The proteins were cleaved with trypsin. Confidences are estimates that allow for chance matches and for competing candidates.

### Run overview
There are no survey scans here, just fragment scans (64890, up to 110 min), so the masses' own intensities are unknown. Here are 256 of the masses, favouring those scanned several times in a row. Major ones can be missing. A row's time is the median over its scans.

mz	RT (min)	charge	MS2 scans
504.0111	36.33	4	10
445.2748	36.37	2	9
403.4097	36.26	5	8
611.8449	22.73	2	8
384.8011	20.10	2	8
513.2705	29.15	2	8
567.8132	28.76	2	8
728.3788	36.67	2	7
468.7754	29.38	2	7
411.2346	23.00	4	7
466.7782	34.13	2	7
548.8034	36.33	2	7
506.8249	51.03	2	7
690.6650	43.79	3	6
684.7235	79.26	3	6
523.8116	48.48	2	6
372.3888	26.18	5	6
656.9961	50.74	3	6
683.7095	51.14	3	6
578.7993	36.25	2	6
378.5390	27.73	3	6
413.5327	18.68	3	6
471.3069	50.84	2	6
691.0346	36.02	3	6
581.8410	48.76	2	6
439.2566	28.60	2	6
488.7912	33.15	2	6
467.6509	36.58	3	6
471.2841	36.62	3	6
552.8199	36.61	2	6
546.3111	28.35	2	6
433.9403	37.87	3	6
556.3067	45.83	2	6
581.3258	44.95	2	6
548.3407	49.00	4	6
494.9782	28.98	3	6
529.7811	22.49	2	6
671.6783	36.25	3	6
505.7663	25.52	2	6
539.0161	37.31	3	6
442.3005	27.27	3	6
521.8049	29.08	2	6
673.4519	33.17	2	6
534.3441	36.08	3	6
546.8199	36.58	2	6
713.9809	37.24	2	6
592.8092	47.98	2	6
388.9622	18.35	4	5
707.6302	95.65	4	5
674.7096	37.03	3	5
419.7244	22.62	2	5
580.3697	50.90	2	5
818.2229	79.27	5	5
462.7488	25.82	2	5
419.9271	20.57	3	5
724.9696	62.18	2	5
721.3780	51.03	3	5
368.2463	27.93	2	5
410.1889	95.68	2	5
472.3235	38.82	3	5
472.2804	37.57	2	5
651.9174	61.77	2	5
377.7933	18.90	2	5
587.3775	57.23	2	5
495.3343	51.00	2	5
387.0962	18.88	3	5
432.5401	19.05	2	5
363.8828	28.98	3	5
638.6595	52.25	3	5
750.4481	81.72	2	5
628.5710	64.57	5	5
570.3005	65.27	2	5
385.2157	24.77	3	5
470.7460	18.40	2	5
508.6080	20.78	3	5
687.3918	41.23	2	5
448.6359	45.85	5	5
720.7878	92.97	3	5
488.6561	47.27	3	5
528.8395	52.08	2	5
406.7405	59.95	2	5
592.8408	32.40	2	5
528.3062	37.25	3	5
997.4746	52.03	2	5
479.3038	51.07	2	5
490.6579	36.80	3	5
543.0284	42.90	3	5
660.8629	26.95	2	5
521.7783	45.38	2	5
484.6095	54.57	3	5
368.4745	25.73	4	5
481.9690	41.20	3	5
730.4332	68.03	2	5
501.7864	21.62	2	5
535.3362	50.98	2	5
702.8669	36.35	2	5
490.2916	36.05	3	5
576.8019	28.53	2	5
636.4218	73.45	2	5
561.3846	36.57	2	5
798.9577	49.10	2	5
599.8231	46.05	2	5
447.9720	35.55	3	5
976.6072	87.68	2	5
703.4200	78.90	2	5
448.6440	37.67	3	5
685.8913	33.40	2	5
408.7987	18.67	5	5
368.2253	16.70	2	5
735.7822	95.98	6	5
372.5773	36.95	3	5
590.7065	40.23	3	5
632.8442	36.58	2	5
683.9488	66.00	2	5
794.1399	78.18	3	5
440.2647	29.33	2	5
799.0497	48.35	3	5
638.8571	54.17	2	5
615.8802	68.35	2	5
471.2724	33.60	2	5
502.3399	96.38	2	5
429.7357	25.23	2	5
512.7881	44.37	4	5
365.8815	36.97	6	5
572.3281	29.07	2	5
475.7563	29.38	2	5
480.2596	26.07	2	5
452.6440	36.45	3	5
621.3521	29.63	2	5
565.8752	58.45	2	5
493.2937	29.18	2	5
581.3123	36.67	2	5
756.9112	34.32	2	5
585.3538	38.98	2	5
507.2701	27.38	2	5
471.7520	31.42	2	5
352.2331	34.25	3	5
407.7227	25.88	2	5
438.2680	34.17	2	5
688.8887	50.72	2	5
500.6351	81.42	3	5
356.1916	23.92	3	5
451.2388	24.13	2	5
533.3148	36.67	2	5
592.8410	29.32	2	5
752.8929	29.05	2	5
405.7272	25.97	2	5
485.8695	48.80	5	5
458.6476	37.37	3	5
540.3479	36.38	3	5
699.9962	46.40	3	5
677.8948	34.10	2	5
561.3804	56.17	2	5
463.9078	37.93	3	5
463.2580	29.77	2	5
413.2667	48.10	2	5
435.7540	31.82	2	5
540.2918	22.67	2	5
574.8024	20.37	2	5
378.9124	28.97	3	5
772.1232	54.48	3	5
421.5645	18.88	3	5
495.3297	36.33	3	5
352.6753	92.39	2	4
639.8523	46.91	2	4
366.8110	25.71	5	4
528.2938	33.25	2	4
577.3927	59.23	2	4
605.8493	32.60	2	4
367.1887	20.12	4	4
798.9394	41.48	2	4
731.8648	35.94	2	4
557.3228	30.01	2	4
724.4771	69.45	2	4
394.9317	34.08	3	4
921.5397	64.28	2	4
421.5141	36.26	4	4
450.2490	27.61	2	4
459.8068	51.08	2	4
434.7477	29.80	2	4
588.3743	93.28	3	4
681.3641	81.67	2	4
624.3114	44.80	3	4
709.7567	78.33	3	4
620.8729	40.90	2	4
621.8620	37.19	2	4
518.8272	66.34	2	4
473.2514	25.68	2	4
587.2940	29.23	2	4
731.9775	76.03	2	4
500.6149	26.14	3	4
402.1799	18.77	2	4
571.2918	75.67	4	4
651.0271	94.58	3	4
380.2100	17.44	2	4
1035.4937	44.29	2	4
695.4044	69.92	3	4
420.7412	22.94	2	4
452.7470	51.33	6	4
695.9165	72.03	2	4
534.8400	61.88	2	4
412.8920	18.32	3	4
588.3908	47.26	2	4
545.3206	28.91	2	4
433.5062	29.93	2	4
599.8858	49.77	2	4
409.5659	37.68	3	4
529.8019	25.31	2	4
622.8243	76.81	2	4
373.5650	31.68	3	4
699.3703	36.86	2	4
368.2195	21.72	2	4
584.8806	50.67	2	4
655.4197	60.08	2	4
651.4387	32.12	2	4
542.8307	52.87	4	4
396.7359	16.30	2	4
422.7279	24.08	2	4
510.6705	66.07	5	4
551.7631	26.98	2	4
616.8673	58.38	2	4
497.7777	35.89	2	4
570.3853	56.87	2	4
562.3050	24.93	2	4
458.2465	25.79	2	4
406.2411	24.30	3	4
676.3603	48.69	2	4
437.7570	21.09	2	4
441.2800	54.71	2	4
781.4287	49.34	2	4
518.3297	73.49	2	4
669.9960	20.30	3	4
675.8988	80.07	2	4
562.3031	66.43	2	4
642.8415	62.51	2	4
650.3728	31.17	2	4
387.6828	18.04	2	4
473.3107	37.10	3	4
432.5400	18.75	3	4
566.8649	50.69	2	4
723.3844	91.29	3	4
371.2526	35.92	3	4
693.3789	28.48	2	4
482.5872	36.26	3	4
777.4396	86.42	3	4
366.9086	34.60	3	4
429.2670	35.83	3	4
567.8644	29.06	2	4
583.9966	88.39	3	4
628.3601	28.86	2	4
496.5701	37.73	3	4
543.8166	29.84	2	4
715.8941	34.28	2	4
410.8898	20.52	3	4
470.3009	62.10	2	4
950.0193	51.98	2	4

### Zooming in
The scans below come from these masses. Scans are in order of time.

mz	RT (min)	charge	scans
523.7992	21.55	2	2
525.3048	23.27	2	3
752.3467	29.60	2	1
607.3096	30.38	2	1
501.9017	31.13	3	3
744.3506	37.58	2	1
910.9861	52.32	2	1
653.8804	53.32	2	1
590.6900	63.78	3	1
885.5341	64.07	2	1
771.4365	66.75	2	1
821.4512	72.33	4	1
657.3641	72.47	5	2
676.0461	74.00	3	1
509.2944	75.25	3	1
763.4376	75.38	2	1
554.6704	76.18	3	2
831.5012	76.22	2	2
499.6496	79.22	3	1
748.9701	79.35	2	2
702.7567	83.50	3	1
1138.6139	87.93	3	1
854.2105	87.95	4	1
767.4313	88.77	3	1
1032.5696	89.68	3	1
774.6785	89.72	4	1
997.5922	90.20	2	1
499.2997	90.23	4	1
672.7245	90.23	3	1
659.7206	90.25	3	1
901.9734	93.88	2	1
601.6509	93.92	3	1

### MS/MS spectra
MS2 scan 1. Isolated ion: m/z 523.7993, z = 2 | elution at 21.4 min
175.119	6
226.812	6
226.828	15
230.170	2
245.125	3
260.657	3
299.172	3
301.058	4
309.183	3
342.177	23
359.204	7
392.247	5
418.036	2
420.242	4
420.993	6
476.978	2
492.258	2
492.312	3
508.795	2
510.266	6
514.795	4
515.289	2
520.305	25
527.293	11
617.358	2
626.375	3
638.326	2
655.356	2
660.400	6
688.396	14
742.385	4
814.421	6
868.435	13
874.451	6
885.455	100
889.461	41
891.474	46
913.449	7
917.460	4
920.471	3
What it could be: {"[TMTpro]-SQPAPSR": "99%"}
Matched peaks:
520.31,b2+
342.18,y3-NH3+
688.40,b4+
527.29,y5+
359.20,y3+
175.12,y1+
660.40,a4+
510.27,y5-NH3+
392.25,b1+
514.80,parent-H2O++
245.13,y2-NH3+
492.31,a2+
655.36,y6+
515.29,parent-NH3++
617.36,b3+
638.33,y6-NH3+

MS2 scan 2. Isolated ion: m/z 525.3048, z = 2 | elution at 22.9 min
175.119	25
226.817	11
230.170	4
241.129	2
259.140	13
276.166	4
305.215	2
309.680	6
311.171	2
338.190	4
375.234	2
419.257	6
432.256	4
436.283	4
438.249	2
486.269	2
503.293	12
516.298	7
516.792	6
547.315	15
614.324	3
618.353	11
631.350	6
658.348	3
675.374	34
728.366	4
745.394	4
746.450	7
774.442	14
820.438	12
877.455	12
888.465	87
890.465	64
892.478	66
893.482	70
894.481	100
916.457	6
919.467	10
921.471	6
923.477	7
What it could be: {"[TMTpro]-NQAGVTR": "99%"}
Matched peaks:
675.37,b4+
175.12,y1+
547.32,b2+
774.44,b5+
259.14,y2-NH3+
503.29,y5+
618.35,b3+
516.30,parent-H2O++
746.45,a5+
419.26,b1+
631.35,y6+
516.79,parent-NH3++
432.26,y4+
276.17,y2+
658.35,b4-NH3+
614.32,y6-NH3+
375.23,y3+
486.27,y5-NH3+
305.22,tag ion

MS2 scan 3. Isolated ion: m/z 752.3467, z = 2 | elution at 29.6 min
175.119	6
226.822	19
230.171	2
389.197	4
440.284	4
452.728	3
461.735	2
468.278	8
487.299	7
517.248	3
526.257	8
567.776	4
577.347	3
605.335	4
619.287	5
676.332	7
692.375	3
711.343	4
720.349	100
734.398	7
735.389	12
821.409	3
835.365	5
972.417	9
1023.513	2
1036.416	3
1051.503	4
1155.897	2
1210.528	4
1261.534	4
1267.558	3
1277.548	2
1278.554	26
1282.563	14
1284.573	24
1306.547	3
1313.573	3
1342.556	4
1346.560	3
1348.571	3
What it could be: {"[TMTpro]-YHSETEMM[Oxidation]R": "50%", "[TMTpro]-YHSETEM[Oxidation]MR": "45%"}
Matched peaks (first sequence):
720.35,parent-CH4SO++
972.42,y8-CH4SO+
526.26,b6++
468.28,b1+
175.12,y1+
835.37,y7-CH4SO+
619.29,y5-CH4SO+
440.28,a1+
605.34,b2+
1051.50,b6+
389.20,y3-CH4SO+
1036.42,y8+
577.35,a2+
821.41,b4+
452.73,b5-H2O++
517.25,b6-H2O++
692.38,b3+
1023.51,a6+
461.74,b5++

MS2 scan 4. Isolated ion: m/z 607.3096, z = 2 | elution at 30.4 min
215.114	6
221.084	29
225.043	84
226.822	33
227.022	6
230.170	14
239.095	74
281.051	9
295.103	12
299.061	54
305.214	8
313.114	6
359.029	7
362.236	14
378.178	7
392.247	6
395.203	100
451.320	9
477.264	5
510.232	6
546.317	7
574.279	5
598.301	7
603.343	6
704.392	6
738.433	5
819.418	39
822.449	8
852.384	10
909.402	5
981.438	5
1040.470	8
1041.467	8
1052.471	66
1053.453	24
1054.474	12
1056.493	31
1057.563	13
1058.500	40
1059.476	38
What it could be: {"[TMTpro]-GPSGTDYGR": "99%"}
Matched peaks:
395.20,y3+
819.42,b6+
362.24,b1+
852.38,y8+
305.21,tag ion
546.32,b3+
598.30,parent-H2O++
378.18,y3-NH3+
215.11,y2-NH3+
704.39,b5+
510.23,y4+
603.34,b4+

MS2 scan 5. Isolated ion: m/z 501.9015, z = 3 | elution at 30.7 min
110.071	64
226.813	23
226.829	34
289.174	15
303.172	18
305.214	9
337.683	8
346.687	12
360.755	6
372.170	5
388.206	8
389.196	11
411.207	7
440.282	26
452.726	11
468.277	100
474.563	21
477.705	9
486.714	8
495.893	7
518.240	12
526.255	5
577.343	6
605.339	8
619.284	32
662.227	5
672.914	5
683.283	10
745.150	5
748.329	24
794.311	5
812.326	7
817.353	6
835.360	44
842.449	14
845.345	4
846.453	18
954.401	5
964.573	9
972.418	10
What it could be: {"[TMTpro]-YHSETEM[Oxidation]MR": "50%", "[TMTpro]-YHSETEMM[Oxidation]R": "45%"}
Matched peaks (first sequence):
468.28,b1+
110.07,Imm-H
835.36,y7-CH4SO+
619.28,y5-CH4SO+
440.28,a1+
748.33,y6-CH4SO+
303.17,b2++
346.69,b3++
518.24,y4-CH4SO+
452.73,b5-H2O++
389.20,y3-CH4SO+
972.42,y8-CH4SO+
683.28,y5+
305.21,tag ion
337.68,b3-H2O++
605.34,b2+
411.21,b4++
812.33,y6+
495.89,parent-H2O+++
577.34,a2+
526.26,b6++
794.31,y6-H2O+

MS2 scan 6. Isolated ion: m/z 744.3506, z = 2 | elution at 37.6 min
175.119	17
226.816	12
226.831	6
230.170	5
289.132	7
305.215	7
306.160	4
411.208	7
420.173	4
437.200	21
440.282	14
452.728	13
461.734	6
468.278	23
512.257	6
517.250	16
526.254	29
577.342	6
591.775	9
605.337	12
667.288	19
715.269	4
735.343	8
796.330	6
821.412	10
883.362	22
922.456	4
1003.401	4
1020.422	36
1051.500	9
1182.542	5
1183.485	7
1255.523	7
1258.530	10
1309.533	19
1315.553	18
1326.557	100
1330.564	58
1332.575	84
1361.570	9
What it could be: {"[TMTpro]-YHSETEMMR": "99%"}
Matched peaks:
1020.42,y8+
526.25,b6++
468.28,b1+
883.36,y7+
437.20,y3+
667.29,y5+
175.12,y1+
517.25,b6-H2O++
440.28,a1+
452.73,b5-H2O++
605.34,b2+
821.41,b4+
1051.50,b6+
591.78,b7++
735.34,parent-H2O++
411.21,b4++
289.13,y2-NH3+
305.22,tag ion
461.73,b5++
577.34,a2+
796.33,y6+
1182.54,b7+
420.17,y3-NH3+
306.16,y2+
1003.40,y8-NH3+
922.46,b5+

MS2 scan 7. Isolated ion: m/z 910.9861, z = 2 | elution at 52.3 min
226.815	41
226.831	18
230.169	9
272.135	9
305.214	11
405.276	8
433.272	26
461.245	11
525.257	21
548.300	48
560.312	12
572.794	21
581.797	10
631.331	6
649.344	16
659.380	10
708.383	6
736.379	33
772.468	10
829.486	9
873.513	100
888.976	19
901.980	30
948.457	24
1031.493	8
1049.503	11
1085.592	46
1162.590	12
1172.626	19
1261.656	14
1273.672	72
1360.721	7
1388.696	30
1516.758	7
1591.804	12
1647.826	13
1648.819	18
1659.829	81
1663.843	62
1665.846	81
What it could be: {"[TMTpro]-QDTSPDTLVVTANR": "99%"}
Matched peaks:
873.51,y8+
1273.67,y12+
548.30,b2+
1085.59,y10+
736.38,b4+
1388.70,y13+
901.98,parent-H2O++
433.27,b1+
948.46,b6+
1172.63,y11+
649.34,b3+
1261.66,b9+
560.31,y5+
1162.59,b8+
1049.50,b7+
461.25,y4+
305.21,tag ion
659.38,y6+
772.47,y7+
272.14,y2-NH3+
405.28,a1+
1031.49,b7-H2O+
1360.72,b10+
708.38,a4+
631.33,b3-H2O+

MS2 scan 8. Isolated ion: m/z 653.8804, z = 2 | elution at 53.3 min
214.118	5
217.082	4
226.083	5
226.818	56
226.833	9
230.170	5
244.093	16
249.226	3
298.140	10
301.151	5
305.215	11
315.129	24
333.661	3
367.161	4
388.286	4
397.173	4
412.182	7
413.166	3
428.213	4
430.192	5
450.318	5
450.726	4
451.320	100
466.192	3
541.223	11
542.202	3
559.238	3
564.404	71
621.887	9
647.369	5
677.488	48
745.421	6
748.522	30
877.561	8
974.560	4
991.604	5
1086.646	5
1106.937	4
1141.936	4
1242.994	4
What it could be: {"ESVNEALIK[TMTpro]": "99%"}
Matched peaks:
451.32,y1+
564.40,y2+
677.49,y3+
748.52,y4+
315.13,internal NEA
244.09,internal NE
305.22,tag ion
541.22,b5-H2O+
298.14,b3-H2O+
877.56,y5+
412.18,b4-H2O+
214.12,internal VN
430.19,b4+
991.60,y6+
226.08,internal NE-H2O
301.15,internal SVN
217.08,b2+
428.21,internal NEAL
559.24,b5+
413.17,b4-NH3+
542.20,b5-NH3+

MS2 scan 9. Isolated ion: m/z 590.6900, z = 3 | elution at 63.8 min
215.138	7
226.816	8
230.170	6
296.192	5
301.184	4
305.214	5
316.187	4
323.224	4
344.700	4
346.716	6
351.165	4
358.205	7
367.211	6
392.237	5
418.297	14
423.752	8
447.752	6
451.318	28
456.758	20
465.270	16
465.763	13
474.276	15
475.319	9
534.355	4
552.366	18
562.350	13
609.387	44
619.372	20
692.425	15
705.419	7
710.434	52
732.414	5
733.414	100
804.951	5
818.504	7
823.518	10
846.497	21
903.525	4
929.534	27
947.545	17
What it could be: {"[TMTpro]-LGSGNITITGTK[TMTpro]": "99%"}
Matched peaks:
733.41,b5+
710.43,y4+
609.39,y3+
451.32,y1+
929.53,b7-H2O+
846.50,b6+
619.37,b4+
552.37,y2+
947.55,b7+
692.43,y4-H2O+
418.30,b1+
562.35,b3+
823.52,y5+
475.32,b2+
215.14,internal IT
818.50,a6+
705.42,a5+
346.72,y4-H2O++
296.19,y3-H2O++
305.21,tag ion
534.36,a3+
316.19,internal TIT

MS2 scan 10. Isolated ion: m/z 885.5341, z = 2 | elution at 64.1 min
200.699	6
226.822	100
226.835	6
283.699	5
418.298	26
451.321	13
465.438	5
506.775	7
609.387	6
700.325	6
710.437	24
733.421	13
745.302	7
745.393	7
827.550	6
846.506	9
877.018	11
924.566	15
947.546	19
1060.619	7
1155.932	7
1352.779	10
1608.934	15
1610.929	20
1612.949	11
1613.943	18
The same neutral mass as scan 9, at another charge and at about the same time. Recurring here: scan 9's b1+, b5+, b6+, b7+, y1+, y3+ and y4+.
What it could be: {"[TMTpro]-LGSGNITITGTK[TMTpro]": "99%"}
Matched peaks:
418.30,b1+
710.44,y4+
947.55,b7+
924.57,y6+
733.42,b5+
451.32,y1+
877.02,parent-NH3++
1352.78,y11+
846.51,b6+
1060.62,b8+
609.39,y3+

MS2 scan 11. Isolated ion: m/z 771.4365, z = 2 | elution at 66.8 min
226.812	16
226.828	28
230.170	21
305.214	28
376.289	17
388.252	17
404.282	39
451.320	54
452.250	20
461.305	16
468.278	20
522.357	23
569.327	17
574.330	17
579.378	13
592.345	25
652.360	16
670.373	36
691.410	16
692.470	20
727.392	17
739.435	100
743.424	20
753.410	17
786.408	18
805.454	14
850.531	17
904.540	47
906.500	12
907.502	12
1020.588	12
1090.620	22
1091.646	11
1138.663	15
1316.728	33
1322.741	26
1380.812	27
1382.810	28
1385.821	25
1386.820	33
What it could be: {"[TMTpro]-M[Oxidation]WPDLQK[TMTpro]": "99%"}
Matched peaks:
739.44,parent-CH4SO++
451.32,y1+
904.54,y5+
305.21,tag ion
1090.62,y6+
452.25,b1+
786.41,b4-CH4SO+
574.33,b2-CH4SO+
579.38,y2+
Likely co-fragmented peptide: [TMTpro]-VGMVNTLAK[TMTpro]/2 at m/z 770.97, with b2+ 461.31, y2+ 522.36, b3+ 592.35, b4+ 691.41, b5+ 805.45, y5+ 850.53, b6+ 906.50

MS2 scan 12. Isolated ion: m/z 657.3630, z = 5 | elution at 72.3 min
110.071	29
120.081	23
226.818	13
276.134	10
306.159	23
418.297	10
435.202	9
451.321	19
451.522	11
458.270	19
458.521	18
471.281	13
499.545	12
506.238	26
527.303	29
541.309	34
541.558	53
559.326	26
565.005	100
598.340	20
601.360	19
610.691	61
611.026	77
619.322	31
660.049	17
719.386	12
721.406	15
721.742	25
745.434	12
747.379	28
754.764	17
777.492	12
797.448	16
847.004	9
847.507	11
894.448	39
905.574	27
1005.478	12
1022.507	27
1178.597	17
What it could be: {"[TMTpro]-GREQFGK[TMTpro]PIAHFQGVQFQLAEMR": "99%"}
Matched peaks:
565.01,b10+++
611.03,b11+++ M+1
610.69,b11+++
894.45,y7+
619.32,y5+
110.07,Imm-H
747.38,y6+
1022.51,y8+
506.24,y4+
721.74,b14+++ M+1
306.16,y2+
120.08,Imm-F
1178.60,y10+
721.41,b14+++
471.28,b7+++
1005.48,y8-NH3+
847.51,b10++ M+1
276.13,internal QF
847.00,b10++
435.20,y3+

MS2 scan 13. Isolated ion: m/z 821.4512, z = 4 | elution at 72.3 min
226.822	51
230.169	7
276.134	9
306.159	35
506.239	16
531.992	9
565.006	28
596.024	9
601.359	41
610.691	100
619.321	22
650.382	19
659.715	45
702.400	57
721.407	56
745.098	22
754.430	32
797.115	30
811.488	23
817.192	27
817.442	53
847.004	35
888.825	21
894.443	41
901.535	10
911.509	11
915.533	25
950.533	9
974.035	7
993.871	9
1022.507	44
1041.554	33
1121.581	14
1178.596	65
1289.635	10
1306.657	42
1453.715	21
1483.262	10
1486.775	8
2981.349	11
The same neutral mass as scan 12, at another charge and at about the same time. Shared peaks include that scan's b11+++, b14+++, y2+, y4+, y5+, y7+, y8+ and y10+.
What it could be: {"[TMTpro]-GREQFGK[TMTpro]PIAHFQGVQFQLAEMR": "99%"}
Matched peaks:
610.69,b11+++
1178.60,y10+
702.40,b13+++
721.41,b14+++
817.44,parent-NH3++++ M+1
659.72,b12+++
1022.51,y8+
1306.66,y11+
894.44,y7+
306.16,y2+
847.00,b10++
754.43,b15+++
797.12,b16+++
565.01,b10+++
817.19,parent-NH3++++
915.53,b11++
811.49,b9++
619.32,y5+
1453.72,y12+
888.83,b18+++
506.24,y4+
1121.58,y9+
1289.64,y11-NH3+
276.13,internal QF

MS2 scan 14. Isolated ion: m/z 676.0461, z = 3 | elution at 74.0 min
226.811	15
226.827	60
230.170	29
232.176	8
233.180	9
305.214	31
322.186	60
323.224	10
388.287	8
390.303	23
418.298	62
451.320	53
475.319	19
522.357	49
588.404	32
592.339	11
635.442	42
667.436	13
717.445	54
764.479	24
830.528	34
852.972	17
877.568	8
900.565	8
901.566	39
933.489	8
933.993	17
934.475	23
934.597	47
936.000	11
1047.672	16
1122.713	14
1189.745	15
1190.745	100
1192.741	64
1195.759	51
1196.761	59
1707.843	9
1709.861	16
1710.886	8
What it could be: {"[TMTpro]-LFYDTVK[TMTpro]GGDFR": "90%"}
Matched peaks:
418.30,b1+
322.19,y2+
305.21,tag ion
390.30,a1+
852.97,b10++
592.34,y8++

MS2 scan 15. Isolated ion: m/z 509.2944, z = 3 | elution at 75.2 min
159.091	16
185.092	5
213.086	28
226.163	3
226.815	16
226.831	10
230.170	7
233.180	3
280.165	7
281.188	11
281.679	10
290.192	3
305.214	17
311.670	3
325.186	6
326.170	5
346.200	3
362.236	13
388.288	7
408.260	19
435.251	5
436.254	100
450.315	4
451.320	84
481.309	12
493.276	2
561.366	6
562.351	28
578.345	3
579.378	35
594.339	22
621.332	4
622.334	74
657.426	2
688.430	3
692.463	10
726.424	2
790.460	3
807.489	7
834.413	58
Compared with scan 11, this peptide measures about 16.00 Da lighter. The peaks in common include that scan's y1+ and y2+. Moved by the same mass: scan 11's b1+ to 436.25.
What it could be: {"[TMTpro]-MWPDLQK[TMTpro]": "99%"}
Matched peaks:
436.25,b1+
451.32,y1+
622.33,b2+
834.41,b4+
579.38,y2+
562.35,y2-NH3+
213.09,internal PD
594.34,a2+
408.26,a1+
305.21,tag ion
159.09,Imm-W
281.68,y2-NH3++
692.46,y3+
807.49,y4+
561.37,y2-H2O+
185.09,internal PD-CO
326.17,internal PDL
226.16,y1++
790.46,y4-NH3+
290.19,y2++

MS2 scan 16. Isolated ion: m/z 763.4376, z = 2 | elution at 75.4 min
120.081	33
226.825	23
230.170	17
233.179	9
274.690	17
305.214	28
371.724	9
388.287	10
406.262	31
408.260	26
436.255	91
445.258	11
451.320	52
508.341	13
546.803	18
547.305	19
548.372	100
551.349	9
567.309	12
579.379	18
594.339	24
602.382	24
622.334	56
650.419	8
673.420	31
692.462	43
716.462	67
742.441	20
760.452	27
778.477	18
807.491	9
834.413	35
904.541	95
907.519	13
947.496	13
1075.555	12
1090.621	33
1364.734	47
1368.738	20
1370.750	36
Same neutral mass as scan 15, in a different charge state and at about the same time. Shared peaks include scan 15's b1+, b2+, b4+, y1+, y2+, y3+ and y4+.
What it could be: {"[TMTpro]-MWPDLQK[TMTpro]": "99%"}
Matched peaks:
904.54,y5+
436.26,b1+
622.33,b2+
451.32,y1+
692.46,y3+
834.41,b4+
1090.62,y6+
305.21,tag ion
408.26,a1+
594.34,a2+
579.38,y2+
947.50,b5+
1075.56,b6+
807.49,y4+

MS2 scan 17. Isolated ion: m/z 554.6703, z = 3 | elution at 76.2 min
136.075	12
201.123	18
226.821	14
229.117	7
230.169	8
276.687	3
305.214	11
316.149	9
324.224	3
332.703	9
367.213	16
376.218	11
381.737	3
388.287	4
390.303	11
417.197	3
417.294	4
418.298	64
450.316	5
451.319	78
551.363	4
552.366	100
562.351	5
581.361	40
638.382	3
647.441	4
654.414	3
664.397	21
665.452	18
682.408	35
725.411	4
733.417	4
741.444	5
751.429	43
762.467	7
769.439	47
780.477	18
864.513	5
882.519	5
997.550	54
What it could be: {"[TMTpro]-IYTSLDLTK[TMTpro]": "99%"}
Matched peaks:
552.37,y2+
451.32,y1+
418.30,b1+
997.55,b6+
769.44,b4+
751.43,b4-H2O+
581.36,b2+
682.41,b3+
664.40,b3-H2O+
665.45,y3+
780.48,y4+
201.12,internal SL
136.08,Imm-Y
390.30,a1+
305.21,tag ion
316.15,internal SLD
762.47,y4-H2O+
229.12,internal LD
741.44,a4+
882.52,b5+
864.51,b5-H2O+
647.44,y3-H2O+
417.20,internal TSLD
276.69,y2++
654.41,a3+
324.22,y3-H2O++
381.74,y4-H2O++

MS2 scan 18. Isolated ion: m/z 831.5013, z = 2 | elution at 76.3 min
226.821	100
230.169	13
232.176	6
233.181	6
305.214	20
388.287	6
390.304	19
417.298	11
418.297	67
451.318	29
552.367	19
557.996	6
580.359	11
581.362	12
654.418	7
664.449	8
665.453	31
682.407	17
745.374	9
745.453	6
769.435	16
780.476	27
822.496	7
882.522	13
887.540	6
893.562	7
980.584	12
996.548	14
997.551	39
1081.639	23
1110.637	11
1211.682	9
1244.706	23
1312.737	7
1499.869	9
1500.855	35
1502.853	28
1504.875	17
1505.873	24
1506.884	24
The same neutral mass as scan 17, at another charge and at about the same time. The peaks in common include scan 17's b3+, b4+, b5+, b6+, y1+, y2+, y3+ and y4+.
What it could be: {"[TMTpro]-IYTSLDLTK[TMTpro]": "99%"}
Matched peaks:
418.30,b1+
997.55,b6+
665.45,y3+
451.32,y1+
780.48,y4+
1081.64,y7+
1244.71,y8+
305.21,tag ion
552.37,y2+
390.30,a1+
682.41,b3+
769.44,b4+
882.52,b5+
980.58,y6+
581.36,b2+
1110.64,b7+
1211.68,b8+
893.56,y5+
822.50,parent-H2O++
654.42,a3+

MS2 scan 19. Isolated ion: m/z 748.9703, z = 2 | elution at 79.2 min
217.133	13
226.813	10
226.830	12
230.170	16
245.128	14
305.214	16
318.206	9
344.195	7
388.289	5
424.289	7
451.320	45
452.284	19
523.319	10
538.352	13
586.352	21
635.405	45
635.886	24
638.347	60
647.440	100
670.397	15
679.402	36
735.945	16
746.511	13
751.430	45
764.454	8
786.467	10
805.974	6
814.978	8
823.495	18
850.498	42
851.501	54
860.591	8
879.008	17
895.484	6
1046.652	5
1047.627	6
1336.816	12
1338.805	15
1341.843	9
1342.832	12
What it could be: {"[TMTpro]-FADIVPVK[TMTpro]": "99%"}
Matched peaks:
647.44,y3+
638.35,b3+
751.43,b4+
451.32,y1+
850.50,b5+
452.28,b1+
305.21,tag ion
746.51,y4+
523.32,b2+
424.29,a1+

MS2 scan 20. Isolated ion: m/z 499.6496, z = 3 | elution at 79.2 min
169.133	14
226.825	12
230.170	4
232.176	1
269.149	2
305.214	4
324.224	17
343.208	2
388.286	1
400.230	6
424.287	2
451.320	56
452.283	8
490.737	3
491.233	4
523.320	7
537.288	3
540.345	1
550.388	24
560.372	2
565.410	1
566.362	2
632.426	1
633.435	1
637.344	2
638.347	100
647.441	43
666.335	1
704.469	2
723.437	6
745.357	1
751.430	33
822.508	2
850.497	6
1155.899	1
Same neutral mass as scan 19, at another charge and at about the same time. Recurring here: scan 19's b1+, b2+, b3+, b4+, b5+, y1+ and y3+.
What it could be: {"[TMTpro]-FADIVPVK[TMTpro]": "99%"}
Matched peaks:
638.35,b3+
451.32,y1+
647.44,y3+
751.43,b4+
550.39,y2+
324.22,y3++
452.28,b1+
523.32,b2+
850.50,b5+
723.44,a4+
305.21,tag ion
424.29,a1+
822.51,a5+

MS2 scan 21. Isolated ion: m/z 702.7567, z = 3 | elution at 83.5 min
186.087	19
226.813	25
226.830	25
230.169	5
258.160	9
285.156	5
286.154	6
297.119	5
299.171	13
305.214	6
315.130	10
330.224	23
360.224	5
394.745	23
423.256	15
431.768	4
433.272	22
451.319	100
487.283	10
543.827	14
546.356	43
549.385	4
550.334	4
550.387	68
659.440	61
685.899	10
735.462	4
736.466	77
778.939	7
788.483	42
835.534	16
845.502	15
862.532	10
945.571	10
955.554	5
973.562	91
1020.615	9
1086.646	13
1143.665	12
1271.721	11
What it could be: {"[TMTpro]-QLLEGQIGQVWVK[TMTpro]": "99%"}
Matched peaks:
451.32,y1+
973.56,b6+
736.47,y3+
550.39,y2+
659.44,b3+
546.36,b2+
788.48,b4+
433.27,b1+
186.09,internal GQ
835.53,y4+
845.50,b5+
299.17,internal GQI
1086.65,b7+
1143.67,b8+
1271.72,b9+
945.57,a6+
315.13,internal EGQ
1020.62,y6+
258.16,internal VW-CO
286.15,internal VW
305.21,tag ion
285.16,internal GQV
360.22,y3-NH3++
297.12,internal EGQ-H2O
955.55,b6-H2O+

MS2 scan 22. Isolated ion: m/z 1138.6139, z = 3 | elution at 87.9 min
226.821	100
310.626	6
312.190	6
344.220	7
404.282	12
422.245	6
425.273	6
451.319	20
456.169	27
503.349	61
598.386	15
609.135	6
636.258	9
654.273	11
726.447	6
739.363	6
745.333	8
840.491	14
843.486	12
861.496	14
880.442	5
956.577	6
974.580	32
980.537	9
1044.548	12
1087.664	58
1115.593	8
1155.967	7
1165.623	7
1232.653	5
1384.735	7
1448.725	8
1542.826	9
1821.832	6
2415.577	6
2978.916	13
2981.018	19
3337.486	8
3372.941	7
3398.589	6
What it could be: {"[TMTpro]-VVPSSSLIPENDPTLLFANAGM[Oxidation]NQFK[TMTpro]": "90%"}
Matched peaks:
503.35,b2+
1087.66,b8+
974.58,b7+
456.17,internal PEND
451.32,y1+
598.39,y2+
861.50,b6+
840.49,y4+
843.49,b6-H2O+
404.28,b1+
1044.55,y6+
654.27,internal PENDPT
1542.83,b12+
1165.62,y8-CH4SO+
726.45,y3+
312.19,internal PTL
425.27,internal PTLL
956.58,b7-H2O+

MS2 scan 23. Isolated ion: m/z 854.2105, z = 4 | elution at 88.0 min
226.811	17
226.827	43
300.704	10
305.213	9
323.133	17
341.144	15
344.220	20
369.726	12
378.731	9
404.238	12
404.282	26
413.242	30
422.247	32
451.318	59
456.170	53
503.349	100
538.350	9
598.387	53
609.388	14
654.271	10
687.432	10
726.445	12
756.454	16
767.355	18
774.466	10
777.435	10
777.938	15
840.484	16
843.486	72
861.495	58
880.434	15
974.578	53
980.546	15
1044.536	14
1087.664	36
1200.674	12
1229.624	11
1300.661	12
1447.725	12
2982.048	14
Same neutral mass as scan 22, at another charge and at about the same time. Recurring here: scan 22's b6+, b7+, b8+, y1+, y2+, y3+, y4+ and y6+.
What it could be: {"[TMTpro]-VVPSSSLIPENDPTLLFANAGM[Oxidation]NQFK[TMTpro]": "99%"}
Matched peaks:
503.35,b2+
843.49,b6-H2O+
451.32,y1+
861.50,b6+
598.39,y2+
974.58,b7+
456.17,internal PEND
1087.66,b8+
404.28,b1+
323.13,internal PEN-H2O
840.48,y4+
756.45,b5-H2O+
341.14,internal PEN
980.55,y6-CH4SO+
1044.54,y6+
1300.66,y9+
726.45,y3+
1447.73,y10+
1229.62,y8+
687.43,b4+
774.47,b5+
654.27,internal PENDPT
305.21,tag ion

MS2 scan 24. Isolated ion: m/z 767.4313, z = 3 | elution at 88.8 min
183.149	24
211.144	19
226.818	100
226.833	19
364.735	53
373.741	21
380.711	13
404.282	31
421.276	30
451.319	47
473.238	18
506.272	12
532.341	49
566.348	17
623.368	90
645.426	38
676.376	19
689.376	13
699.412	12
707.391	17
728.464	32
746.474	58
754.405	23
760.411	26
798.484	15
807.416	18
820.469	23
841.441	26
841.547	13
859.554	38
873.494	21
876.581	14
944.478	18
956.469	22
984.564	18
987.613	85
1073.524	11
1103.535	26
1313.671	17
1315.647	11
What it could be: {"[TMTpro]-VQITLQPIFDSMGDK[TMTpro]": "99%"}
Matched peaks:
623.37,y3+
987.61,b6+
746.47,b4+
532.34,b2+
451.32,y1+
645.43,b3+
859.55,b5+
728.46,b4-H2O+
404.28,b1+
841.44,y5+
1103.54,y7+
183.15,internal PI-CO
754.41,y4+
956.47,y6+
211.14,internal PI
473.24,internal PIFD
566.35,y2+
1313.67,y9+
841.55,b5-H2O+
Likely co-fragmented peptide: [TMTpro]-TGPEAILELEHMGLPFSR/3 at m/z 767.74, with y4+ 506.27, y6+ 676.38, b4+ 689.38, b5+ 760.41, y7+ 807.42, b6+ 873.49, y8+ 944.48, y9+ 1073.52, y11+ 1315.65

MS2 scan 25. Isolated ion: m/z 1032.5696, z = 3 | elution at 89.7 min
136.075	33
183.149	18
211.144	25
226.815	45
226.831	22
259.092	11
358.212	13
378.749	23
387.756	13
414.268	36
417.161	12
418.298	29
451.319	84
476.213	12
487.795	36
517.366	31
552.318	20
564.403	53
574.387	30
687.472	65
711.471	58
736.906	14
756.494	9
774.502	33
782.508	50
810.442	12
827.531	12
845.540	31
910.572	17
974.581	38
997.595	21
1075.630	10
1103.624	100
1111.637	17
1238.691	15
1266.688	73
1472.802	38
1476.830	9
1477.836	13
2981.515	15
What it could be: {"[TMTpro]-IVGISAEEYPIFPTYNSQAFIK[TMTpro]": "99%"}
Matched peaks:
1103.62,b8+
451.32,y1+
1266.69,b9+
687.47,b4+
711.47,y3+
564.40,y2+
782.51,y4+
974.58,b7+
1472.80,y10+
136.08,Imm-Y
774.50,b5+
517.37,b2+
845.54,b6+
574.39,b3+
418.30,b1+
211.14,internal PI
997.60,y6+
183.15,internal PI-CO
1111.64,y7+
910.57,y5+
1238.69,a9+
736.91,y10++
358.21,internal PIF
1477.84,b11+ M+1
417.16,internal SAEE
810.44,y11++
476.21,internal PTYN
827.53,b6-H2O+
259.09,internal EE
1075.63,a8+
756.49,b5-H2O+
1476.83,b11+

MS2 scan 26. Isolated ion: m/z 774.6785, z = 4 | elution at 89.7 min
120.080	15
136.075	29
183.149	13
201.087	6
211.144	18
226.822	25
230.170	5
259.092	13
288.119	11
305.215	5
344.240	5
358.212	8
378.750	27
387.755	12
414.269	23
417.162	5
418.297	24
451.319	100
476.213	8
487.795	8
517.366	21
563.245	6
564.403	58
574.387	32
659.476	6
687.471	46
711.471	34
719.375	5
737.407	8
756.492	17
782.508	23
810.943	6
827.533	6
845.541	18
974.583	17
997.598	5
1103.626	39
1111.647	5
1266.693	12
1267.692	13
The same neutral mass as scan 25, in a different charge state and at about the same time. The peaks in common include that scan's b8+, b9+, y1+, y2+, y3+, y4+, y6+ and y7+.
What it could be: {"[TMTpro]-IVGISAEEYPIFPTYNSQAFIK[TMTpro]": "99%"}
Matched peaks:
451.32,y1+
564.40,y2+
687.47,b4+
1103.63,b8+
711.47,y3+
574.39,b3+
136.08,Imm-Y
418.30,b1+
782.51,y4+
517.37,b2+
211.14,internal PI
845.54,b6+
756.49,b5-H2O+
974.58,b7+
120.08,Imm-F
183.15,internal PI-CO
1267.69,b9+ M+1
259.09,internal EE
1266.69,b9+
288.12,internal SAE
358.21,internal PIF
476.21,internal PTYN
201.09,internal AE
659.48,a4+
827.53,b6-H2O+
563.25,internal PTYNS
417.16,internal SAEE
305.22,tag ion
997.60,y6+
1111.65,y7+
719.38,internal PIFPTY

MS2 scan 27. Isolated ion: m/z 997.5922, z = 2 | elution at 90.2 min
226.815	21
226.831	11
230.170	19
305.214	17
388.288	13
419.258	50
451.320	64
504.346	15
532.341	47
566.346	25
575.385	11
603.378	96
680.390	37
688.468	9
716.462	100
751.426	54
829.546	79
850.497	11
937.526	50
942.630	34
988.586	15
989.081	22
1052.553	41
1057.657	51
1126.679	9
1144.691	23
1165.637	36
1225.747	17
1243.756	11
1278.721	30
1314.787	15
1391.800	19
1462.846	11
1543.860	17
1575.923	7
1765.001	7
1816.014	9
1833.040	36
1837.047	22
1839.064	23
What it could be: {"[TMTpro]-NLALLLDSVANDK[TMTpro]": "99%"}
Matched peaks:
716.46,b4+
603.38,b3+
829.55,b5+
451.32,y1+
751.43,y4+
1057.66,b7+
419.26,b1+
937.53,y6+
532.34,b2+
1052.55,y7+
680.39,y3+
1165.64,y8+
942.63,b6+
1278.72,y9+
566.35,y2+
1144.69,b8+
989.08,parent-NH3++
1391.80,y10+
1225.75,b9-H2O+
305.21,tag ion
1543.86,b12+
988.59,parent-H2O++
1314.79,b10+
504.35,a2+
850.50,y5+
1462.85,y11+
575.39,a3+
1243.76,b9+
1126.68,b8-H2O+
688.47,a4+
1575.92,y12+

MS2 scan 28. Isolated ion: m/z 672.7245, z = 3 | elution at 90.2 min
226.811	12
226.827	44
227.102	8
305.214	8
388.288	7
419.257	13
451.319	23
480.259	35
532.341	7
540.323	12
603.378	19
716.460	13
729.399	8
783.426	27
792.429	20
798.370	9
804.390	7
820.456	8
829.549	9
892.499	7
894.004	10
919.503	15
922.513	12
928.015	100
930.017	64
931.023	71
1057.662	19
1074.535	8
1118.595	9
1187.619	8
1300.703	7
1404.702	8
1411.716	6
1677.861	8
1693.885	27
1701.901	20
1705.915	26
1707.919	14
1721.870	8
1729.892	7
What it could be: no confident match

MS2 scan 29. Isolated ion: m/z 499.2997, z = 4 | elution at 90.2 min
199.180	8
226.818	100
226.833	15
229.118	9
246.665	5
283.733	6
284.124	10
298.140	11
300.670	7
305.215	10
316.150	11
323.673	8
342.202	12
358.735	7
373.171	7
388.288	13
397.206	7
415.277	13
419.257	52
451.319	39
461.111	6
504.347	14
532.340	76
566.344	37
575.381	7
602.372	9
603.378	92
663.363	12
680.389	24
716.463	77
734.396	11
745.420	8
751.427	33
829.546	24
The same neutral mass as scan 27, at another charge and at about the same time. Recurring here: scan 27's b2+, b3+, b4+, b5+, y1+, y2+, y3+ and y4+.
What it could be: {"[TMTpro]-NLALLLDSVANDK[TMTpro]": "99%"}
Matched peaks:
603.38,b3+
716.46,b4+
532.34,b2+
419.26,b1+
451.32,y1+
566.34,y2+
751.43,y4+
829.55,b5+
680.39,y3+
504.35,a2+
663.36,y3-NH3+
342.20,internal LLD
734.40,y4-NH3+
316.15,internal LDS
298.14,internal LDS-H2O
305.22,tag ion
229.12,internal LD
373.17,internal DSVA
575.38,a3+

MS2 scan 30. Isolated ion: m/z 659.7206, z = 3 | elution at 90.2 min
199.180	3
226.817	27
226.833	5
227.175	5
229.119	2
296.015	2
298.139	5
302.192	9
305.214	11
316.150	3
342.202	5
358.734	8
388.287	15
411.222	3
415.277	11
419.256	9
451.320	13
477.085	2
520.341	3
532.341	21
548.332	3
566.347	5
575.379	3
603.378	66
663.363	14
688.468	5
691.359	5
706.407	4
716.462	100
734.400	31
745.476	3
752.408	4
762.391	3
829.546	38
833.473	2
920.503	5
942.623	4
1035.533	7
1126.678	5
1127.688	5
Against scan 29, this peptide measures about 17.03 Da lighter. Shared peaks include that scan's b1+, b2+, b3+, b4+, b5+, y1+ and y2+. Shifted by that mass: that scan's y3+ to 663.36, y4+ to 734.40.
What it could be: {"[TMTpro]-NLALLLDSVAN[Ammonia-loss]DK[TMTpro]": "75%", "another sequence or form": "25%"}
Matched peaks:
716.46,b4+
603.38,b3+
829.55,b5+
734.40,y4+
532.34,b2+
663.36,y3+
451.32,y1+
305.21,tag ion
419.26,b1+
1035.53,y7+
688.47,a4+
566.35,y2+
298.14,internal LDS-H2O
227.18,internal LL
1127.69,b8-H2O+ M+1
1126.68,b8-H2O+
920.50,y6+
342.20,internal LLD
942.62,b6+
199.18,internal LL-CO
316.15,internal LDS
575.38,a3+
548.33,y2-H2O+
833.47,y5+
229.12,internal LD

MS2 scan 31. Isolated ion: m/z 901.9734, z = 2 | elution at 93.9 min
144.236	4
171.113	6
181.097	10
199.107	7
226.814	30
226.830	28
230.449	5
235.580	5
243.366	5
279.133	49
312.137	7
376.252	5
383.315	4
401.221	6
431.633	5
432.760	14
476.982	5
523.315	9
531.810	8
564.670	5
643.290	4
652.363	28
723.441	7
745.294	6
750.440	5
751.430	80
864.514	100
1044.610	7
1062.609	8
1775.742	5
What it could be: {"[TMTpro]-AFEVLPTMVMTPY": "99%"}
Matched peaks:
864.51,b5+
751.43,b4+
279.13,y2+
652.36,b3+
181.10,internal PT-H2O
523.32,b2+
1062.61,b7+
1044.61,b7-H2O+
199.11,internal PT
171.11,internal PT-CO
376.25,b1+

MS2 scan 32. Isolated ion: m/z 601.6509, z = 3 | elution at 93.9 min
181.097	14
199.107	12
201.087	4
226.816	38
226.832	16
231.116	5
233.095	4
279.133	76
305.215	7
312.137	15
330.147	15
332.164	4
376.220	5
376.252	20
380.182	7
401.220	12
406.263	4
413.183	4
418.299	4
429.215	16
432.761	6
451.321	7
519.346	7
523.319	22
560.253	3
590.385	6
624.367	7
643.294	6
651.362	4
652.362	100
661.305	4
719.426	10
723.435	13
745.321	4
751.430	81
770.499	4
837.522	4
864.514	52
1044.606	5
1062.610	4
Same neutral mass as scan 31, in a different charge state and at about the same time. The peaks in common include that scan's b1+, b2+, b3+, b4+, b5+, b7+ and y2+.
What it could be: {"[TMTpro]-AFEVLPTMVMTPY": "99%"}
Matched peaks:
652.36,b3+
751.43,b4+
279.13,y2+
864.51,b5+
523.32,b2+
376.25,b1+
429.22,internal PTMV
330.15,internal PTM
312.14,internal PTM-H2O
181.10,internal PT-H2O
723.44,a4+
199.11,internal PT
380.18,y3+
624.37,a3+
305.22,tag ion
231.12,internal MV
1044.61,b7-H2O+
233.10,internal TM
1062.61,b7+
661.31,internal PTMVMT
332.16,internal TMV
560.25,internal PTMVM

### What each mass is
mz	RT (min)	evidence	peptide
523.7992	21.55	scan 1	[TMTpro]-SQPAPSR
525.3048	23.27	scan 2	[TMTpro]-NQAGVTR
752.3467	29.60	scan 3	[TMTpro]-YHSETEMM[Oxidation]R (site uncertain)
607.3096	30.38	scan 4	[TMTpro]-GPSGTDYGR
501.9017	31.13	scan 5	[TMTpro]-YHSETEM[Oxidation]MR (site uncertain)
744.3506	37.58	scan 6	[TMTpro]-YHSETEMMR
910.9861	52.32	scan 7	[TMTpro]-QDTSPDTLVVTANR
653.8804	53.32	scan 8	ESVNEALIK[TMTpro]
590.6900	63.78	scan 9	[TMTpro]-LGSGNITITGTK[TMTpro]
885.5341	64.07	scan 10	[TMTpro]-LGSGNITITGTK[TMTpro]
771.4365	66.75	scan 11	[TMTpro]-M[Oxidation]WPDLQK[TMTpro]
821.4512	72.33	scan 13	[TMTpro]-GREQFGK[TMTpro]PIAHFQGVQFQLAEMR
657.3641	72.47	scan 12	[TMTpro]-GREQFGK[TMTpro]PIAHFQGVQFQLAEMR
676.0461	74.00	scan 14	[TMTpro]-LFYDTVK[TMTpro]GGDFR
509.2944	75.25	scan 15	[TMTpro]-MWPDLQK[TMTpro]
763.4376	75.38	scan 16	[TMTpro]-MWPDLQK[TMTpro]
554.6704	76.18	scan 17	[TMTpro]-IYTSLDLTK[TMTpro]
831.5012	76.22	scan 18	[TMTpro]-IYTSLDLTK[TMTpro]
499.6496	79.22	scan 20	[TMTpro]-FADIVPVK[TMTpro]
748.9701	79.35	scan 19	[TMTpro]-FADIVPVK[TMTpro]
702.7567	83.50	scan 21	[TMTpro]-QLLEGQIGQVWVK[TMTpro]
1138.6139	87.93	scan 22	[TMTpro]-VVPSSSLIPENDPTLLFANAGM[Oxidation]NQFK[TMTpro]
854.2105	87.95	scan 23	[TMTpro]-VVPSSSLIPENDPTLLFANAGM[Oxidation]NQFK[TMTpro]
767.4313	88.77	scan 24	[TMTpro]-VQITLQPIFDSMGDK[TMTpro]
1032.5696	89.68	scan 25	[TMTpro]-IVGISAEEYPIFPTYNSQAFIK[TMTpro]
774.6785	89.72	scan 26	[TMTpro]-IVGISAEEYPIFPTYNSQAFIK[TMTpro]
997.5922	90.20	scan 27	[TMTpro]-NLALLLDSVANDK[TMTpro]
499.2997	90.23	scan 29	[TMTpro]-NLALLLDSVANDK[TMTpro]
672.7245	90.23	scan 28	not assigned
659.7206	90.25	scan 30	[TMTpro]-NLALLLDSVAN[Ammonia-loss]DK[TMTpro] (uncertain)
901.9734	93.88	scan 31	[TMTpro]-AFEVLPTMVMTPY
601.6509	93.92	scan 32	[TMTpro]-AFEVLPTMVMTPY